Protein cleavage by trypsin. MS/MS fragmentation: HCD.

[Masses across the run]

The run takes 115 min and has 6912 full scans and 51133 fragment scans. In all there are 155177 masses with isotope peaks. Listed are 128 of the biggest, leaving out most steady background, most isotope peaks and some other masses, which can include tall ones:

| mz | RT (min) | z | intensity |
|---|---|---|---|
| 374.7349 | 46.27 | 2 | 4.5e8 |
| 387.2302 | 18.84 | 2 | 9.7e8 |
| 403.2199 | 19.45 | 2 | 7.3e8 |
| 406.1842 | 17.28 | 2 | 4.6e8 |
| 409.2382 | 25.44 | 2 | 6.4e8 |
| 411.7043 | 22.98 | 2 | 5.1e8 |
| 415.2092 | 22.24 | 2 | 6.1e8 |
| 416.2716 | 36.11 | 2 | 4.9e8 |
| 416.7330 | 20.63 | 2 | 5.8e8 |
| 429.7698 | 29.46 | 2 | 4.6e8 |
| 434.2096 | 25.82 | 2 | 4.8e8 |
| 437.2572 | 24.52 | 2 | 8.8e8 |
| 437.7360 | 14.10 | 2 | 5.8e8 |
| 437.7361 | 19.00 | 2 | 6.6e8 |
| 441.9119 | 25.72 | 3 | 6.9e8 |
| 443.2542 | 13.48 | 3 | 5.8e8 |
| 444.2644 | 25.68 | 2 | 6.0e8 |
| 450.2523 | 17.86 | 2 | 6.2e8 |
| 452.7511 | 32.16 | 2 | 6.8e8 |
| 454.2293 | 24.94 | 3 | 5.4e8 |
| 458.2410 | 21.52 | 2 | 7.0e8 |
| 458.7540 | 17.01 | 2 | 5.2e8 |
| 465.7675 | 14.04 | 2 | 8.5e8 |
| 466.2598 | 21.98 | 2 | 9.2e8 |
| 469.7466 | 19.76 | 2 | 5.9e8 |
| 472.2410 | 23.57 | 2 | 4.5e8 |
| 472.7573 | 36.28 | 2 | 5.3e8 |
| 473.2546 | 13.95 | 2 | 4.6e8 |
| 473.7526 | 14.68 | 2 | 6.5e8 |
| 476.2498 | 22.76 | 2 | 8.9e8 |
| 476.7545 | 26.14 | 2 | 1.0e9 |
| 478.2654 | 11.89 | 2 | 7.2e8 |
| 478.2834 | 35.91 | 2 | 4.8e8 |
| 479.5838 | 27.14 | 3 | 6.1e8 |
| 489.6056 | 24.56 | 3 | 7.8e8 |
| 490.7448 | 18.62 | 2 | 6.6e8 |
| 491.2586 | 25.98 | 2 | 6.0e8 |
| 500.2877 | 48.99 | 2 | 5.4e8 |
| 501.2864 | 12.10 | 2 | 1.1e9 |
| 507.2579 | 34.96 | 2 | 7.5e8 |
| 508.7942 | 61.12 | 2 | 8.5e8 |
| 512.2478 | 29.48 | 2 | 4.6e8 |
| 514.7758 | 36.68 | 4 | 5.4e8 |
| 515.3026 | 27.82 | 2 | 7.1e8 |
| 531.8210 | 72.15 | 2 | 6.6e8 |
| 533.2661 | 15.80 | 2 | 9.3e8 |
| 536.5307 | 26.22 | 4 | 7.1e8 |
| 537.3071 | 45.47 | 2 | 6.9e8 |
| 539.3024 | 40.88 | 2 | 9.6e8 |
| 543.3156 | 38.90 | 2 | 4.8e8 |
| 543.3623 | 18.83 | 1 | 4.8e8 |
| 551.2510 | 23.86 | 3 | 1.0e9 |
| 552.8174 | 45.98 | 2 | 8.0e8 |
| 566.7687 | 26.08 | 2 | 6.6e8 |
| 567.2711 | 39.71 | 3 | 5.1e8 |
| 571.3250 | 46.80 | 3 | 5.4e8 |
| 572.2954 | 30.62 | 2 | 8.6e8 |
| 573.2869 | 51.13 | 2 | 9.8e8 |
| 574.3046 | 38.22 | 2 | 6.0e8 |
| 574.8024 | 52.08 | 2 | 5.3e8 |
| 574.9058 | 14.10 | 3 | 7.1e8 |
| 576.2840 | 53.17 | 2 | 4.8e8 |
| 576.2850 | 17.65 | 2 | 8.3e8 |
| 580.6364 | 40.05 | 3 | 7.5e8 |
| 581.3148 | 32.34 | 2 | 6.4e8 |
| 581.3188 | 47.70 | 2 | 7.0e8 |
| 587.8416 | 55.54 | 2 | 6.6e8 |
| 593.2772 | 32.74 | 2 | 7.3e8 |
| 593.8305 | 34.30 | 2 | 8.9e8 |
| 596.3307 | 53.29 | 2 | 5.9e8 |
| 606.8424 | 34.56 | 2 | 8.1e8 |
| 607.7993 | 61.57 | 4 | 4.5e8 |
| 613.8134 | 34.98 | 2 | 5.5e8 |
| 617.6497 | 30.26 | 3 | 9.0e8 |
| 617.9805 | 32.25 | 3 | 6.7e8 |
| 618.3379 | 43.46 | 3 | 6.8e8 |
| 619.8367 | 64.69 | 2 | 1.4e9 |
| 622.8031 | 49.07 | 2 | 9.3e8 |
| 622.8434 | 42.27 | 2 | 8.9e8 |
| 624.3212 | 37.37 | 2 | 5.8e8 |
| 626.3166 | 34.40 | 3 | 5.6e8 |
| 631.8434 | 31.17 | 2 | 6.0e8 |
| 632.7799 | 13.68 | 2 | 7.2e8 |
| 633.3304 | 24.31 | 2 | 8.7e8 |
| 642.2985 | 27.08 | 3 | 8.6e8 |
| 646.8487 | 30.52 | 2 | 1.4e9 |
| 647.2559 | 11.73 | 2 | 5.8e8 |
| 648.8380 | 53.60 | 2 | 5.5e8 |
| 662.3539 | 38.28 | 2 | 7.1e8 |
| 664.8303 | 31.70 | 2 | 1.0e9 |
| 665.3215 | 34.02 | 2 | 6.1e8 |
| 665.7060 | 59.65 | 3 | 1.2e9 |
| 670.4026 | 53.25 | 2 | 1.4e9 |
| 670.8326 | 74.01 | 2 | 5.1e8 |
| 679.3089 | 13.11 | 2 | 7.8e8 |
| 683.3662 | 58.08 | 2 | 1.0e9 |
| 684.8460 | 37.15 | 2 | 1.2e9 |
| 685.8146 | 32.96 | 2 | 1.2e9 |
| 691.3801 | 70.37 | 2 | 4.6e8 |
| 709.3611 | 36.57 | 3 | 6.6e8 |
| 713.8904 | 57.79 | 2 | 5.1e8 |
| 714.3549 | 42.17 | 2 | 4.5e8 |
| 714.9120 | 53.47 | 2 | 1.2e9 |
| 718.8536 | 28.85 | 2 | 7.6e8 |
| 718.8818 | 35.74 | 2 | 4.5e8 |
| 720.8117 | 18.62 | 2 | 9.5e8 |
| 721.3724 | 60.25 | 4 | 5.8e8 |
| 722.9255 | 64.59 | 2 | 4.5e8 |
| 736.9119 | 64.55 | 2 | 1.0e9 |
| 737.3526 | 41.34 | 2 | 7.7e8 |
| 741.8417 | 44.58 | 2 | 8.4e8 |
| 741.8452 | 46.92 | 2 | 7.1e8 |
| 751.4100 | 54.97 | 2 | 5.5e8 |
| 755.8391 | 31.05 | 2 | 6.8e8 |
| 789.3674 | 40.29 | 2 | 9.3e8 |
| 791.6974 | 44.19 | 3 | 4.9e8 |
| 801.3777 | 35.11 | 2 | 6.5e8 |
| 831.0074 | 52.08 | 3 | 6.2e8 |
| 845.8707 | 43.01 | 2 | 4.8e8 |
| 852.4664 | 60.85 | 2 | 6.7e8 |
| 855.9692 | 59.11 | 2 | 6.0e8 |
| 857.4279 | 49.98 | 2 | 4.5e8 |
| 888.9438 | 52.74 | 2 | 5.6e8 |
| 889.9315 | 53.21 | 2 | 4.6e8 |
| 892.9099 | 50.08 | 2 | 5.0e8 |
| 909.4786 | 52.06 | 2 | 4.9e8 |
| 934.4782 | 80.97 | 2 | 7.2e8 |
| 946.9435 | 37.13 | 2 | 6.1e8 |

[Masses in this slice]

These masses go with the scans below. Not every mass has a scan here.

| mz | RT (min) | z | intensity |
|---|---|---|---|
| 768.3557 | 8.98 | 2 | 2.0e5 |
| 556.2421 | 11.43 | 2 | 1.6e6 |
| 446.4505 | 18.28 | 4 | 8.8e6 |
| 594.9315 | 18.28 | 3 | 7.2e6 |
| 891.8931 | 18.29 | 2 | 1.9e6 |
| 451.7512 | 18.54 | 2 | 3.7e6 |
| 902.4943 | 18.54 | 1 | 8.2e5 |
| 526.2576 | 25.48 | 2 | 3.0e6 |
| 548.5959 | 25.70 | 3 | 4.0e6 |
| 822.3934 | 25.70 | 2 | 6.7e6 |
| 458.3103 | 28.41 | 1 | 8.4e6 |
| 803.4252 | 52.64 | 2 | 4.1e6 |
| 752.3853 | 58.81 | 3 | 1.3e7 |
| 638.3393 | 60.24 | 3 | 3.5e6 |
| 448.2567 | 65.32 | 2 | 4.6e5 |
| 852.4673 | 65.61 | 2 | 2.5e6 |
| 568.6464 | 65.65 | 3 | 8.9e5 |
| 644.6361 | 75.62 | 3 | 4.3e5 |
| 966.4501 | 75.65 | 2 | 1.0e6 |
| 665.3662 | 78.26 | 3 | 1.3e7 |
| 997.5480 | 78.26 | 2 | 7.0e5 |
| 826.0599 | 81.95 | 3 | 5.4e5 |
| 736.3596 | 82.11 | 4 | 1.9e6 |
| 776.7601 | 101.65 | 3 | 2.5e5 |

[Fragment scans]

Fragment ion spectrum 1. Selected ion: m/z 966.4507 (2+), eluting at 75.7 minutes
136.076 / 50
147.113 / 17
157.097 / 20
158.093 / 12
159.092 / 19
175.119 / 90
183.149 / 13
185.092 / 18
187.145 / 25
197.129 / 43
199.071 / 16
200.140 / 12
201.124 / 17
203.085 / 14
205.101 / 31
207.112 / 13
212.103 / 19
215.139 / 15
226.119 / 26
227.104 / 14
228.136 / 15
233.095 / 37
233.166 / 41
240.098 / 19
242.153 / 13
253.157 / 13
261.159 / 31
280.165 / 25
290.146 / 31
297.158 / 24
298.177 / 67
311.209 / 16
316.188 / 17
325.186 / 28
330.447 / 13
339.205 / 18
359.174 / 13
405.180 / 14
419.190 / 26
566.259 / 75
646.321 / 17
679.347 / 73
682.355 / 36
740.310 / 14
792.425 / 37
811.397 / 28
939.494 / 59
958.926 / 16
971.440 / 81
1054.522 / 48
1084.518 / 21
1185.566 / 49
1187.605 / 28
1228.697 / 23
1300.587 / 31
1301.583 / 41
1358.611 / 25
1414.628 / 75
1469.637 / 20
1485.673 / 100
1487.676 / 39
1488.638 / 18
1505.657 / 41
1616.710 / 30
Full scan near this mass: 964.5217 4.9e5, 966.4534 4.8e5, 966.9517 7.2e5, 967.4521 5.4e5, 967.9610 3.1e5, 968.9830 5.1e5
Suggested sequence: LTTMANDMDFIIFEDR - 0.99
Labelled peaks:
- 158.093: y1-NH3
- 175.119: y1
- 187.145: a2
- 197.129: b2-H2O
- 203.085: int(MA)
- 205.101: int(TM-CO)
- 215.139: b2
- 233.095: int(TM)
- 233.166: int(FI-CO)
- 261.159: int(FI)
- 290.146: y2
- 298.177: b3-H2O
- 316.188: b3
- 405.180: int(TTMA)
- 419.190: y3
- 566.259: y4
- 679.347: y5
- 792.425: y6
- 939.494: y7
- 1054.522: y8
- 1185.566: y9
- 1300.587: y10
- 1301.583: y10 isotope
- 1414.628: y11
- 1485.673: y12
- 1616.710: y13

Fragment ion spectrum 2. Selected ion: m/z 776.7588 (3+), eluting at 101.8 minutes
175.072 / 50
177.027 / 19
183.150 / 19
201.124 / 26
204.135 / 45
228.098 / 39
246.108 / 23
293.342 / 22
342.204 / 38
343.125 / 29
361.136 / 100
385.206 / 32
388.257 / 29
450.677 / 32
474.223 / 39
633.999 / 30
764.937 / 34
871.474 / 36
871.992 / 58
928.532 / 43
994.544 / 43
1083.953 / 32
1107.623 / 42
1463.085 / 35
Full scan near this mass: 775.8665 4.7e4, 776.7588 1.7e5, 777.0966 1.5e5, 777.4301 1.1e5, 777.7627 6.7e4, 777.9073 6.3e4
Suggested sequence: SSADIIDVIGLHLLMTNFLAGK - 0.90
Labelled peaks:
- 175.072: b2
- 204.135: y2
- 228.098: b3-H2O
- 246.108: b3
- 342.204: int(DII)
- 343.125: b4-H2O
- 361.136: b4
- 385.206: int(DVIG)
- 388.257: y4
- 474.223: b5
- 994.544: y9
- 1107.623: y10

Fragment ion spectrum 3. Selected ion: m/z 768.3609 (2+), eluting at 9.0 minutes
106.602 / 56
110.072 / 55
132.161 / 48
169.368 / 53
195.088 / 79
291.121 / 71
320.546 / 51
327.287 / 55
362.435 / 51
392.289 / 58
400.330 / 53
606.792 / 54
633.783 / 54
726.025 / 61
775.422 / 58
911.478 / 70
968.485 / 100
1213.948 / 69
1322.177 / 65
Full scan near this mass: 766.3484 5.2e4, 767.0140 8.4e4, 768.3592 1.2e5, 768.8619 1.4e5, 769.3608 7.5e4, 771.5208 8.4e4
Suggested sequence: GHNQMGHTQGALER - 0.60
Labelled peaks:
- 110.072: imm(H)
- 195.088: b2
- 291.121: b3-H2O
- 911.478: y8
- 968.485: y9

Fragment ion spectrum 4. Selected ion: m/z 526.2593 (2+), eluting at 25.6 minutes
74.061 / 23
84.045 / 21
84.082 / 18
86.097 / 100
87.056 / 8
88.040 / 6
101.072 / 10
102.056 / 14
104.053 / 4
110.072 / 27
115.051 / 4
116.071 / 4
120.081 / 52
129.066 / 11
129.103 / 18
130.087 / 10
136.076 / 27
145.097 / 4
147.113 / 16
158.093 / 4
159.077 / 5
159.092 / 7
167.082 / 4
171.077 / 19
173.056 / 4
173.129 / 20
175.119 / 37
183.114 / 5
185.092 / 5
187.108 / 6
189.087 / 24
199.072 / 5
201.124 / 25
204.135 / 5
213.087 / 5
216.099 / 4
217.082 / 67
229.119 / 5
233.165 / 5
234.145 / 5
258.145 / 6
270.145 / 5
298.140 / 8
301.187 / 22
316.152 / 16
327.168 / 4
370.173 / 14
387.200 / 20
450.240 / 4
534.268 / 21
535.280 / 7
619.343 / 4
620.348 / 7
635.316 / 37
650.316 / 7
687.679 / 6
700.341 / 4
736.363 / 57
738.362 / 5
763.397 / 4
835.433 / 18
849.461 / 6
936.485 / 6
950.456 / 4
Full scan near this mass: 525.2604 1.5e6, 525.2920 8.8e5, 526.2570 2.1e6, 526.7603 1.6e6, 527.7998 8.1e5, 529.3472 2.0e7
Suggested sequence: TDVTTFPDR - 0.99
Labelled peaks:
- 74.061: a1
- 88.040: imm(D)
- 120.081: imm(F)
- 158.093: y1-NH3
- 173.129: int(VT-CO)
- 175.119: y1
- 183.114: int(VT-H2O)
- 185.092: int(PD-CO)
- 189.087: a2
- 199.072: b2-H2O
- 201.124: int(VT)
- 213.087: int(PD)
- 217.082: b2
- 298.140: b3-H2O
- 316.152: b3
- 370.173: y3-NH3
- 387.200: y3
- 534.268: y4
- 635.316: y5
- 736.363: y6
- 835.433: y7
- 950.456: y8

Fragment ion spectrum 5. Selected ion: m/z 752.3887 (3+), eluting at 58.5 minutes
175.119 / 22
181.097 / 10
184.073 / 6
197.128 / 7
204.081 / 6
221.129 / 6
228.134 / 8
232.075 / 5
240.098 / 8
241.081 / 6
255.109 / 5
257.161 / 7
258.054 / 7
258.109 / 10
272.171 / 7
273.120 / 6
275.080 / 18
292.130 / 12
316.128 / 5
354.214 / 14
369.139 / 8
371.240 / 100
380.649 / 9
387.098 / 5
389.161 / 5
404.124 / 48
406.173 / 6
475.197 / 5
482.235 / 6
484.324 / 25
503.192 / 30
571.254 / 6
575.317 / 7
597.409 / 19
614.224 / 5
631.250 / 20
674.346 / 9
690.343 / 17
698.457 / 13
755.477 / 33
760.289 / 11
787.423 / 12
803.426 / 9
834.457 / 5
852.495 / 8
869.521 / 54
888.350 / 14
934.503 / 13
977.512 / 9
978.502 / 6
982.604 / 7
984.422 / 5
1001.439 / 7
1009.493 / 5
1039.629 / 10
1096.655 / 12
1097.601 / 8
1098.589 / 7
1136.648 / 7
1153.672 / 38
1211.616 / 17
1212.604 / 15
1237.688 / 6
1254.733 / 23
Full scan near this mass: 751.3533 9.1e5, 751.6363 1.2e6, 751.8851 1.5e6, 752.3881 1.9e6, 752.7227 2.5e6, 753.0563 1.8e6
Suggested sequence: C[+57.0215]NEVQEQLTGGGLNGTLIPVR - 0.99
Labelled peaks:
- 175.119: y1
- 197.128: int(PV)
- 228.134: int(VQ)
- 240.098: int(QE-H2O)
- 255.109: int(NGT-H2O)
- 257.161: y2-NH3
- 258.054: b2-NH3
- 258.109: int(QE)
- 273.120: int(NGT)
- 275.080: b2
- 354.214: y3-NH3
- 371.240: y3
- 387.098: b3-NH3
- 404.124: b3
- 475.197: a4
- 484.324: y4
- 503.192: b4
- 597.409: y5
- 614.224: b5-NH3
- 631.250: b5
- 698.457: y6
- 755.477: y7
- 760.289: b6
- 852.495: y8-NH3
- 869.521: y8
- 888.350: b7
- 982.604: y9
- 1001.439: b8
- 1039.629: y10
- 1096.655: y11
- 1136.648: y12-NH3
- 1153.672: y12
- 1237.688: y13-NH3

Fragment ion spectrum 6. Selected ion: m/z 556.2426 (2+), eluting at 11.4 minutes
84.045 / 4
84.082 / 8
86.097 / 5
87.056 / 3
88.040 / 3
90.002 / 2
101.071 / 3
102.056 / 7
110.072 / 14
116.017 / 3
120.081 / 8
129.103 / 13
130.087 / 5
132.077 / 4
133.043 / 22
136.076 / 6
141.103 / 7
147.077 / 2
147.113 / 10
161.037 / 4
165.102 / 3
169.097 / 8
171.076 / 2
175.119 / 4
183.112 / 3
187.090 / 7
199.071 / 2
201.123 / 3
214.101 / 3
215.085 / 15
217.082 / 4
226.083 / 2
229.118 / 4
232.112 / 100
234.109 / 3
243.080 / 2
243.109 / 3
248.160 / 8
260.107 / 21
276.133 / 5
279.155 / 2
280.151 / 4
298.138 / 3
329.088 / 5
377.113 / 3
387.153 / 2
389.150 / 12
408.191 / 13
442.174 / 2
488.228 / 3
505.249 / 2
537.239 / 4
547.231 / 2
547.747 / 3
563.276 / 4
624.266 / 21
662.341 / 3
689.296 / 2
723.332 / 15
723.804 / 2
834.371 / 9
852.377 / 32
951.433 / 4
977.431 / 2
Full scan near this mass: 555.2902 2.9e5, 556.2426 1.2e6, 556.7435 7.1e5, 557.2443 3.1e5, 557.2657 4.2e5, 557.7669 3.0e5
Suggested sequence: C[+57.0215]VEVSEC[+57.0215]TK - 0.99
Labelled peaks:
- 84.045: imm(E-H2O)
- 84.082: imm(K-NH3)
- 102.056: imm(E)
- 129.103: y1-H2O
- 130.087: y1-NH3
- 133.043: a1
- 147.113: y1
- 199.071: int(SE-H2O)
- 201.123: int(VE-CO)
- 217.082: int(SE)
- 229.118: int(VE)
- 232.112: a2
- 248.160: y2
- 260.107: b2
- 377.113: int(SEC[+57.0215])
- 389.150: b3
- 408.191: y3
- 537.239: y4
- 547.231: parent-H2O^2+
- 624.266: y5
- 723.332: y6
- 834.371: y7-H2O
- 852.377: y7

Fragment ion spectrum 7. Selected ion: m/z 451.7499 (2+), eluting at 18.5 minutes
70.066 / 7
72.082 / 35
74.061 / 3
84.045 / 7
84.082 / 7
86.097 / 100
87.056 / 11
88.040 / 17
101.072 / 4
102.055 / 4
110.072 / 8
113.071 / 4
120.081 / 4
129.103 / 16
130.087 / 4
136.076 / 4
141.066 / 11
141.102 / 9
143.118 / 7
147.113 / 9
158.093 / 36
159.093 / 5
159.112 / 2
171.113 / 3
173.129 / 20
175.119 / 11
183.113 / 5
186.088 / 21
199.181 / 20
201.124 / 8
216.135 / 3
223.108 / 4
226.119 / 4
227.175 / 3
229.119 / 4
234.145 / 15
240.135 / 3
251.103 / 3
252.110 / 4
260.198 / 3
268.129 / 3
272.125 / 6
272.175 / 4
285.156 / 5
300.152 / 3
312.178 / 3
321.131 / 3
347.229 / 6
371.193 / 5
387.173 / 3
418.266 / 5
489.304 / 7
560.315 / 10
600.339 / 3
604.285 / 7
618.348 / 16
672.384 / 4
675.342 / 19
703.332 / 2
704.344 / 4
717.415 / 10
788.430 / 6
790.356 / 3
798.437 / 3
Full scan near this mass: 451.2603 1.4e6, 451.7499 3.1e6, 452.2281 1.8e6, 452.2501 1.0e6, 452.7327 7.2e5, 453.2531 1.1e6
Suggested sequence: NAVEAAISK - 0.99
Labelled peaks:
- 72.082: imm(V)
- 84.045: imm(E-H2O)
- 84.082: imm(K-NH3)
- 86.097: imm(L/I)
- 87.056: a1
- 102.055: imm(E)
- 129.103: y1-H2O
- 130.087: y1-NH3
- 143.118: int(AV-CO)
- 147.113: y1
- 158.093: a2
- 171.113: int(AV)
- 186.088: b2
- 201.124: y4-NH3^2+
- 216.135: y2-H2O
- 229.119: int(VE)
- 234.145: y2
- 268.129: b3-NH3
- 272.125: int(EAA)
- 285.156: b3
- 347.229: y3
- 371.193: int(AVEA)
- 418.266: y4
- 489.304: y5
- 600.339: y6-H2O
- 618.348: y6
- 717.415: y7

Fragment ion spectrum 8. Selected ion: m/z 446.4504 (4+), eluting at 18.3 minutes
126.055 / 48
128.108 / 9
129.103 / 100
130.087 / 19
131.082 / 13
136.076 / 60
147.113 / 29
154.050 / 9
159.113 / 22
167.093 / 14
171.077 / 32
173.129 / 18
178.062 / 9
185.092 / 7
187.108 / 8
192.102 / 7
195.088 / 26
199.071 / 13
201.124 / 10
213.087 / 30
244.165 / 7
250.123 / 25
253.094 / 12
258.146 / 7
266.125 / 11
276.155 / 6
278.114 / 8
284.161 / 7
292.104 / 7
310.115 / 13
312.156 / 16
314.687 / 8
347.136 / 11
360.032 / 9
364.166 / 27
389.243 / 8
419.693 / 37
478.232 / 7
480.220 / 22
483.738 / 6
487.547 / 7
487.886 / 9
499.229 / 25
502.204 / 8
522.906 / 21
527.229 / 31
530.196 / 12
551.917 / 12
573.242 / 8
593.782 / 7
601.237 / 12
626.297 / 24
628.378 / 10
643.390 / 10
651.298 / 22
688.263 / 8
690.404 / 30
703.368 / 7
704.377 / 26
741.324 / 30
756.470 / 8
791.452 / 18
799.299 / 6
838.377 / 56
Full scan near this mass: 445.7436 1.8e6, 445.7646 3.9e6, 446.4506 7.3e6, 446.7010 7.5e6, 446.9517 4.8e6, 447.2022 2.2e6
Suggested sequence: ESAGHDGYKPDVYNCK - 0.99
Labelled peaks:
- 129.103: y1-H2O
- 130.087: y1-NH3
- 136.076: imm(Y)
- 147.113: y1
- 167.093: int(GH-CO)
- 185.092: int(PD-CO)
- 195.088: int(GH)
- 199.071: b2-H2O
- 213.087: int(PD)
- 250.123: y2
- 253.094: int(HD)
- 266.125: int(AGH)
- 278.114: int(YN)
- 310.115: int(GHD)
- 312.156: int(PDV)
- 347.136: y3-NH3
- 364.166: y3
- 419.693: y7^2+
- 480.220: y12^3+
- 483.738: y8^2+
- 499.229: y13^3+
- 522.906: y14^3+
- 527.229: y4
- 551.917: y15^3+
- 593.782: y10^2+
- 626.297: y5
- 651.298: y11^2+
- 741.324: y6
- 799.299: b8-H2O
- 838.377: y7

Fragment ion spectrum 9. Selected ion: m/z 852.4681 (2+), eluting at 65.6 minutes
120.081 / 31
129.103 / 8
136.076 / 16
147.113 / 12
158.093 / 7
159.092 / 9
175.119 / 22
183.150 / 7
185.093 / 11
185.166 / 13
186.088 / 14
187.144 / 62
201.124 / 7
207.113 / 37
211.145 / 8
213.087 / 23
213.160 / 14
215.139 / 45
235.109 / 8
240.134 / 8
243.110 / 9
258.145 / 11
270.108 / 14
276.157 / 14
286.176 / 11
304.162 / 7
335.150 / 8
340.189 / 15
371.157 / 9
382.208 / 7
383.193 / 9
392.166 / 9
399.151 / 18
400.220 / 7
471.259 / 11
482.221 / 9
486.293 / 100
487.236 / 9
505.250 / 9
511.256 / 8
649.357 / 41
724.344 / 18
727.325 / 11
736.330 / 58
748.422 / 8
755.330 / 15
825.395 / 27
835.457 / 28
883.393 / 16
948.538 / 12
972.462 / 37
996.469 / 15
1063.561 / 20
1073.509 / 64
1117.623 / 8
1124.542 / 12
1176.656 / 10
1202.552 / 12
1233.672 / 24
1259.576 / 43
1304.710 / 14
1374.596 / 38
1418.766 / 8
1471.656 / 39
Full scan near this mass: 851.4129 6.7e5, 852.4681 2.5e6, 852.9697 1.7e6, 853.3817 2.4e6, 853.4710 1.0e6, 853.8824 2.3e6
Suggested sequence: TLANAGLDLSVYPLEK - 0.99
Labelled peaks:
- 129.103: y1-H2O
- 136.076: imm(Y)
- 147.113: y1
- 187.144: a2
- 215.139: b2
- 243.110: int(NAG)
- 258.145: y2-H2O
- 276.157: y2
- 286.176: b3
- 340.189: int(PLE)
- 382.208: b4-H2O
- 383.193: b4-NH3
- 400.220: b4
- 471.259: b5
- 486.293: y4
- 511.256: b6-NH3
- 649.357: y5
- 748.422: y6
- 835.457: y7
- 948.538: y8
- 1063.561: y9
- 1176.656: y10
- 1233.672: y11
- 1304.710: y12
- 1418.766: y13
Likely also present: SFPDGETFTC[+57.0215]FIER (2+), giving y1 175.119, b2 235.109, y2 304.162, y5 724.344, y6 825.395, y7 972.462, y8 1073.509, y9 1202.552, y10 1259.576, y11 1374.596, y12 1471.656

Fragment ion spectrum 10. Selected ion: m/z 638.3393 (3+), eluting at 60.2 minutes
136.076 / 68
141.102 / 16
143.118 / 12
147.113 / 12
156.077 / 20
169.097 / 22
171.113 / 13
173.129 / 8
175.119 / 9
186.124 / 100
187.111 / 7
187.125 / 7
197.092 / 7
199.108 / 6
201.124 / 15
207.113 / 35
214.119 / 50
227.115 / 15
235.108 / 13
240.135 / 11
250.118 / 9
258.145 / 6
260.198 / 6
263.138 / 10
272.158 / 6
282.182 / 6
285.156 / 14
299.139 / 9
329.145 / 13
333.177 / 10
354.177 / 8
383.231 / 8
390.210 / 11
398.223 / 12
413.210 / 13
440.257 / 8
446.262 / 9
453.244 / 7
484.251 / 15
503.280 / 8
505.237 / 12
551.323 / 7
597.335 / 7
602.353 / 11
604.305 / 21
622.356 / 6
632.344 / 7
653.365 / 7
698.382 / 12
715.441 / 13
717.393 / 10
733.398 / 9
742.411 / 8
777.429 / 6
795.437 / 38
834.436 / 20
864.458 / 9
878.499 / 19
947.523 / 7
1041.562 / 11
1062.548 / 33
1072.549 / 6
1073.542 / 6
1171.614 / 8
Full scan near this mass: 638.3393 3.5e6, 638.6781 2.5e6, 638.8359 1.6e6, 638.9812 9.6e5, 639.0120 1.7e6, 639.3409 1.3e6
Suggested sequence: NVASVSLAVNYPTLASVAH - 0.90
Labelled peaks:
- 136.076: imm(Y)
- 143.118: int(VA-CO)
- 156.077: y1
- 171.113: int(VA)
- 173.129: int(SL-CO)
- 186.124: a2
- 197.092: b2-NH3
- 199.108: int(PT)
- 201.124: int(SL)
- 207.113: y4^2+
- 214.119: b2
- 227.115: y2
- 240.135: int(VAS-H2O)
- 258.145: int(VAS)
- 285.156: b3
- 354.177: b4-H2O
- 383.231: int(PTLA)
- 398.223: y8^2+
- 413.210: y4
- 453.244: b5-H2O
- 484.251: y5
- 597.335: y6
- 632.344: parent-H2O^3+
- 653.365: b7-H2O
- 698.382: y7
- 742.411: b8
- 777.429: y8-H2O
- 795.437: y8
- 1072.549: y10
- 1171.614: y11

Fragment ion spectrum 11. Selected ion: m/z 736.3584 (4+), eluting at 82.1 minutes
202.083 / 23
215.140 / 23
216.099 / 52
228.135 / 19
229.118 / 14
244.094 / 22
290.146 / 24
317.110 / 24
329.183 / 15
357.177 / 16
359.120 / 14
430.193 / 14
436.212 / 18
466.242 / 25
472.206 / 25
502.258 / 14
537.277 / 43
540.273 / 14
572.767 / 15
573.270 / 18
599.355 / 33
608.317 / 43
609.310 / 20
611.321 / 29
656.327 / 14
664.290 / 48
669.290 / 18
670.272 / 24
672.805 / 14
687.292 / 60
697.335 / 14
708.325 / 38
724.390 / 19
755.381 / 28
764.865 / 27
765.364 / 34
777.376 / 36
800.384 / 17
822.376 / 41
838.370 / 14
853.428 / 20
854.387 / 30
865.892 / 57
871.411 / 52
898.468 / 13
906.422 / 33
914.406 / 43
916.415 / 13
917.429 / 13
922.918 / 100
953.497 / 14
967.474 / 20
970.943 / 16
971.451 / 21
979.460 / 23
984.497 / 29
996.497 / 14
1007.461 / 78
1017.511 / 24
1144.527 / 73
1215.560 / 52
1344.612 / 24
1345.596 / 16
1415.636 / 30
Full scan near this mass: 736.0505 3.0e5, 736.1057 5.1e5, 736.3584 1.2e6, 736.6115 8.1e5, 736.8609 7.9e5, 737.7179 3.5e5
Suggested sequence: SQLDNEIALLNSDIAEAHTELSASEDR selected as M+1 - 0.99
Labelled peaks:
- 202.083: int(NS)
- 216.099: b2
- 228.135: int(LN)
- 229.118: int(LD)
- 244.094: int(NE)
- 290.146: y2
- 317.110: int(NSD)
- 329.183: b3
- 357.177: int(QLD)
- 359.120: int(DNE)
- 430.193: int(LNSD)
- 472.206: int(LDNE)
- 572.767: y10^2+
- 573.270: y10^2+ isotope
- 664.290: y6
- 669.290: b6-H2O
- 670.272: b6-NH3
- 672.805: y12^2+
- 687.292: b6
- 708.325: y13^2+
- 764.865: y14^2+
- 765.364: y14^2+ isotope
- 777.376: y7
- 800.384: b7
- 822.376: y15^2+
- 854.387: b8-NH3
- 865.892: y16^2+
- 871.411: b8
- 906.422: y8
- 914.406: y17-NH3^2+
- 922.918: y17^2+
- 967.474: b9-NH3
- 970.943: y18-NH3^2+
- 971.451: y18-NH3^2+ isotope
- 979.460: y18^2+
- 984.497: b9
- 1007.461: y9
- 1144.527: y10
- 1215.560: y11
- 1344.612: y12
- 1415.636: y13

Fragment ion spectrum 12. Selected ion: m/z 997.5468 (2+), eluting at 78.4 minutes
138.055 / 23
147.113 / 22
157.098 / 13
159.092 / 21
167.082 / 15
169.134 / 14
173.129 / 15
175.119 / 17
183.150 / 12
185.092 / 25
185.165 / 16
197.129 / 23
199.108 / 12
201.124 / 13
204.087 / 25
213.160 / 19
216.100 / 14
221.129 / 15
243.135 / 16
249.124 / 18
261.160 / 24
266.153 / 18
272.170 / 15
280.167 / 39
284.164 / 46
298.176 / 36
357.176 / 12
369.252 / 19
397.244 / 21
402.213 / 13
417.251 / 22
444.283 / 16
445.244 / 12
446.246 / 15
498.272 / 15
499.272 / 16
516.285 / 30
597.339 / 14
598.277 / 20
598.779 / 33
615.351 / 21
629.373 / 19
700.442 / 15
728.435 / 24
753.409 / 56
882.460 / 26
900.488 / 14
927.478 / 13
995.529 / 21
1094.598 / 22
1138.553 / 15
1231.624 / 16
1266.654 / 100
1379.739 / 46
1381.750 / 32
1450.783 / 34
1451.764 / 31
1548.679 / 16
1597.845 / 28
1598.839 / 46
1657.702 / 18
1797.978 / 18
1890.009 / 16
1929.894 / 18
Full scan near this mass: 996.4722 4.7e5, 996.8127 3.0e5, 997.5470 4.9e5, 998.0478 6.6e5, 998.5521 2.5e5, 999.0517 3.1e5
Suggested sequence: VPSIFAIGDVIEGPMLAHK - 0.99
Labelled peaks:
- 147.113: y1
- 157.098: int(PS-CO)
- 167.082: int(PS-H2O)
- 169.134: a2
- 173.129: int(SI-CO)
- 185.092: int(PS)
- 185.165: int(VI-CO)
- 197.129: b2
- 201.124: int(SI)
- 213.160: int(VI)
- 243.135: int(IE)
- 261.160: int(IF)
- 266.153: b3-H2O
- 280.167: int(PSI-H2O)
- 284.164: b3
- 298.176: int(PSI)
- 357.176: int(AIGD)
- 369.252: a4
- 397.244: b4
- 445.244: int(PSIF)
- 498.272: y9^2+
- 516.285: int(PSIFA)
- 597.339: b6-H2O
- 615.351: b6
- 700.442: a7
- 728.435: b7
- 753.409: y7
- 882.460: y8
- 900.488: b9
- 995.529: y9
- 1094.598: y10
- 1266.654: y12
- 1379.739: y13
- 1450.783: y14
- 1597.845: y15
- 1598.839: y15 isotope
- 1797.978: y17

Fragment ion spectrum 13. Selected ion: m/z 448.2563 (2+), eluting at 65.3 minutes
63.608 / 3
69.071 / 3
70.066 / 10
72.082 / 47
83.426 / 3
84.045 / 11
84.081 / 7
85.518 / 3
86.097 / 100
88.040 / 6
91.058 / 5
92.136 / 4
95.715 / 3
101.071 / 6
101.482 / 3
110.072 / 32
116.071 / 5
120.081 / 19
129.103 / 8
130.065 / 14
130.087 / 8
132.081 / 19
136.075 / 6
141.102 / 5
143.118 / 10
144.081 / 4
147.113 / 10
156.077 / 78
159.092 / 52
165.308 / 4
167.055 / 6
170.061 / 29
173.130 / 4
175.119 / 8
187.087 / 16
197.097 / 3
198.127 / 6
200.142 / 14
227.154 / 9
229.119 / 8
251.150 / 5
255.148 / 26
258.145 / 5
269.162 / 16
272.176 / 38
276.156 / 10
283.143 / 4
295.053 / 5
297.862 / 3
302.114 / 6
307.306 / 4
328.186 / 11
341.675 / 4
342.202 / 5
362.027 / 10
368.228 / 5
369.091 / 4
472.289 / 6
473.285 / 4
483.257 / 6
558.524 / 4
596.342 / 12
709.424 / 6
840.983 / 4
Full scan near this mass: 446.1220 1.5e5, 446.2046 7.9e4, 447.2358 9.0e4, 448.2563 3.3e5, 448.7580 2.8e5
Suggested sequence: WILDVLH - 0.99
Labelled peaks:
- 72.082: imm(V)
- 86.097: imm(L/I)
- 88.040: imm(D)
- 110.072: imm(H)
- 156.077: y1
- 159.092: imm(W)
- 229.119: int(LD)
- 251.150: y2-H2O
- 269.162: y2
- 272.176: a2
- 328.186: int(LDV)
- 342.202: int(ILD)
- 368.228: y3
- 483.257: y4
- 596.342: y5
- 709.424: y6

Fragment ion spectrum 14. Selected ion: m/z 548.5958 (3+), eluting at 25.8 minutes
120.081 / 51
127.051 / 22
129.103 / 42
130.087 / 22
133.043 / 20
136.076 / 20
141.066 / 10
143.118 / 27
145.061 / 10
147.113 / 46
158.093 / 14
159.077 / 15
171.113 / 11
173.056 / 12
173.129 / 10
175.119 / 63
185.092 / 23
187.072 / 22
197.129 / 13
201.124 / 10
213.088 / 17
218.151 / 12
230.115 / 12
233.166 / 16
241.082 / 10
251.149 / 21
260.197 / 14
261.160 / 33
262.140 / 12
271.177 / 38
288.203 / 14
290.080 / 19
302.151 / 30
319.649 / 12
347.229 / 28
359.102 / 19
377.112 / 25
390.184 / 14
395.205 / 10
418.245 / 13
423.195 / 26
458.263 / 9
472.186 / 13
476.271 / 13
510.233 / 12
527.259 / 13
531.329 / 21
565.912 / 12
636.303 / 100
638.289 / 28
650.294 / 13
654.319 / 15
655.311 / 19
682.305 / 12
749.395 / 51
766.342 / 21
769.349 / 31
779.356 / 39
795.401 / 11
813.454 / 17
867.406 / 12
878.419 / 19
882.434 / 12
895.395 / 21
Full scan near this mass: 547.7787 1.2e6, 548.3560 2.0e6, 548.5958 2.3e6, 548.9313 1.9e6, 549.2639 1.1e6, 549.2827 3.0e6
Suggested sequence: GDIHSQQEIC[+57.0215]ESLK - 0.99
Labelled peaks:
- 129.103: y1-H2O
- 130.087: y1-NH3
- 133.043: imm(C(cam))
- 145.061: a2
- 147.113: y1
- 173.056: b2
- 260.197: y2
- 319.649: b6^2+
- 347.229: y3
- 359.102: int(C[+57.0215]ES-H2O)
- 377.112: int(C[+57.0215]ES)
- 395.205: a4
- 423.195: b4
- 458.263: y4-H2O
- 476.271: y4
- 510.233: b5
- 636.303: y5
- 638.289: b6
- 749.395: y6
- 766.342: b7
- 878.419: y7
- 895.395: b8

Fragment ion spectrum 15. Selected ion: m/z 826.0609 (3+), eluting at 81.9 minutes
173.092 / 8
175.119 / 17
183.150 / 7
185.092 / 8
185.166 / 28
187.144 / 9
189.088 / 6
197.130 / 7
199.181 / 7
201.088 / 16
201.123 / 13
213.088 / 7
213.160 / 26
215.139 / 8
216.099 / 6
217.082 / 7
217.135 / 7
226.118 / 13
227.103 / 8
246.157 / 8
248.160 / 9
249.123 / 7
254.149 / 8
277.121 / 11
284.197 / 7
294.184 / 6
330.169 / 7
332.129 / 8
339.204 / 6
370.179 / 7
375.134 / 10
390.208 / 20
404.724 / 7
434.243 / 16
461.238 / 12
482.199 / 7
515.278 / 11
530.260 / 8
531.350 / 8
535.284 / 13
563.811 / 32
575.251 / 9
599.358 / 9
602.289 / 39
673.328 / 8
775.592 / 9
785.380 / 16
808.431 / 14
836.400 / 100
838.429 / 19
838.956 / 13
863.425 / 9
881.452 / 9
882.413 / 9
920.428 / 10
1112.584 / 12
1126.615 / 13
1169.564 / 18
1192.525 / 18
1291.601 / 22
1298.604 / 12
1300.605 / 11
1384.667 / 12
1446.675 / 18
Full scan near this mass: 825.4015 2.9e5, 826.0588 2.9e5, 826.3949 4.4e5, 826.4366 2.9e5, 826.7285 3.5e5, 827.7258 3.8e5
Suggested sequence: LVAEMMNEIFEGYIPHPDTNR - 0.90
Labelled peaks:
- 175.119: y1
- 185.166: a2
- 213.160: b2
- 284.197: b3
- 332.129: int(AEM)
- 370.179: y6^2+
- 375.134: int(MNE)
- 390.208: y3
- 602.289: y5
- 836.400: y7
- 1169.564: y10
- 1298.604: y11

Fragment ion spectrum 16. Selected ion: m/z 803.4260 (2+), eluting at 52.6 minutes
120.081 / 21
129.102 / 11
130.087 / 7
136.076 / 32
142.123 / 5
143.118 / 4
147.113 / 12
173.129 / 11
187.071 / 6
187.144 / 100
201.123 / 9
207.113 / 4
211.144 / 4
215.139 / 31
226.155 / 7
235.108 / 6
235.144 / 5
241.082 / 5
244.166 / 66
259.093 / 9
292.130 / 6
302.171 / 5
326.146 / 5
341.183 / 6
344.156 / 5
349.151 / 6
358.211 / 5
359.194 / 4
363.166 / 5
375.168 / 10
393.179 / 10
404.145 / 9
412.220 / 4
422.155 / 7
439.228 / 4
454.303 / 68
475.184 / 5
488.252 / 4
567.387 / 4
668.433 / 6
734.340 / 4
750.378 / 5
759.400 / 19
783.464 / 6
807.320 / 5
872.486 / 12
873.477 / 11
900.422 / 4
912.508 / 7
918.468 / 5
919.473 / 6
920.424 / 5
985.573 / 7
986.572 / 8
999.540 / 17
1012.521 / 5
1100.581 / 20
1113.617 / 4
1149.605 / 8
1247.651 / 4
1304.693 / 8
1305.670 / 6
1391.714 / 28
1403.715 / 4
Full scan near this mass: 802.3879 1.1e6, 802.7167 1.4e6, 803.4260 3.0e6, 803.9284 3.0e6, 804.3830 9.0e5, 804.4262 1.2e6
Suggested sequence: TISGFTSEDTIPLPK - 0.99
Labelled peaks:
- 120.081: imm(F)
- 129.102: y1-H2O
- 130.087: y1-NH3
- 147.113: y1
- 173.129: int(IS-CO)
- 187.144: a2
- 201.123: int(IS)
- 211.144: int(IP)
- 215.139: b2
- 226.155: y2-H2O
- 244.166: y2
- 292.130: int(SGF)
- 302.171: b3
- 341.183: b4-H2O
- 359.194: b4
- 393.179: int(SGFT)
- 454.303: y4
- 488.252: b5-H2O
- 567.387: y5
- 668.433: y6
- 783.464: y7
- 912.508: y8
- 999.540: y9
- 1100.581: y10
- 1247.651: y11
- 1304.693: y12
- 1391.714: y13

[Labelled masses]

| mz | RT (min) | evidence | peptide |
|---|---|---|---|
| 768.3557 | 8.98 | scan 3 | GHNQMGHTQGALER (uncertain) |
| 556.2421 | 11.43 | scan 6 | C[+57.0215]VEVSEC[+57.0215]TK |
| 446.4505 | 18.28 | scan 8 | ESAGHDGYKPDVYNCK |
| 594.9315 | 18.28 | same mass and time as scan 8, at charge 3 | ESAGHDGYKPDVYNCK |
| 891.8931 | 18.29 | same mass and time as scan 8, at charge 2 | ESAGHDGYKPDVYNCK |
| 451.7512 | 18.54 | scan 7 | NAVEAAISK |
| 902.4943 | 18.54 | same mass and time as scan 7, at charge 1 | NAVEAAISK |
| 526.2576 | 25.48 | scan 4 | TDVTTFPDR |
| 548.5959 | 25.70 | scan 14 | GDIHSQQEIC[+57.0215]ESLK |
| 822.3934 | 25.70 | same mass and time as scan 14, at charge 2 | GDIHSQQEIC[+57.0215]ESLK |
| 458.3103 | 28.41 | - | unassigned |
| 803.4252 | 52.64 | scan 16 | TISGFTSEDTIPLPK |
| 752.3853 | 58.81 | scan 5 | C[+57.0215]NEVQEQLTGGGLNGTLIPVR |
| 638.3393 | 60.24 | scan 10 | NVASVSLAVNYPTLASVAH |
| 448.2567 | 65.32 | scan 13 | WILDVLH |
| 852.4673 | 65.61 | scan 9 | TLANAGLDLSVYPLEK |
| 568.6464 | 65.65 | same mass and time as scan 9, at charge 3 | TLANAGLDLSVYPLEK |
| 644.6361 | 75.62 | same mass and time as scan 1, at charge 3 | LTTMANDMDFIIFEDR |
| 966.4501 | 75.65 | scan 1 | LTTMANDMDFIIFEDR |
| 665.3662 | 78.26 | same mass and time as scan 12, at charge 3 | VPSIFAIGDVIEGPMLAHK |
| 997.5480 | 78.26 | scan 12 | VPSIFAIGDVIEGPMLAHK |
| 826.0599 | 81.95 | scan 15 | LVAEMMNEIFEGYIPHPDTNR |
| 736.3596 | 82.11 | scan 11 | SQLDNEIALLNSDIAEAHTELSASEDR selected as M+1 |
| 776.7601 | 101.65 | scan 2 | SSADIIDVIGLHLLMTNFLAGK |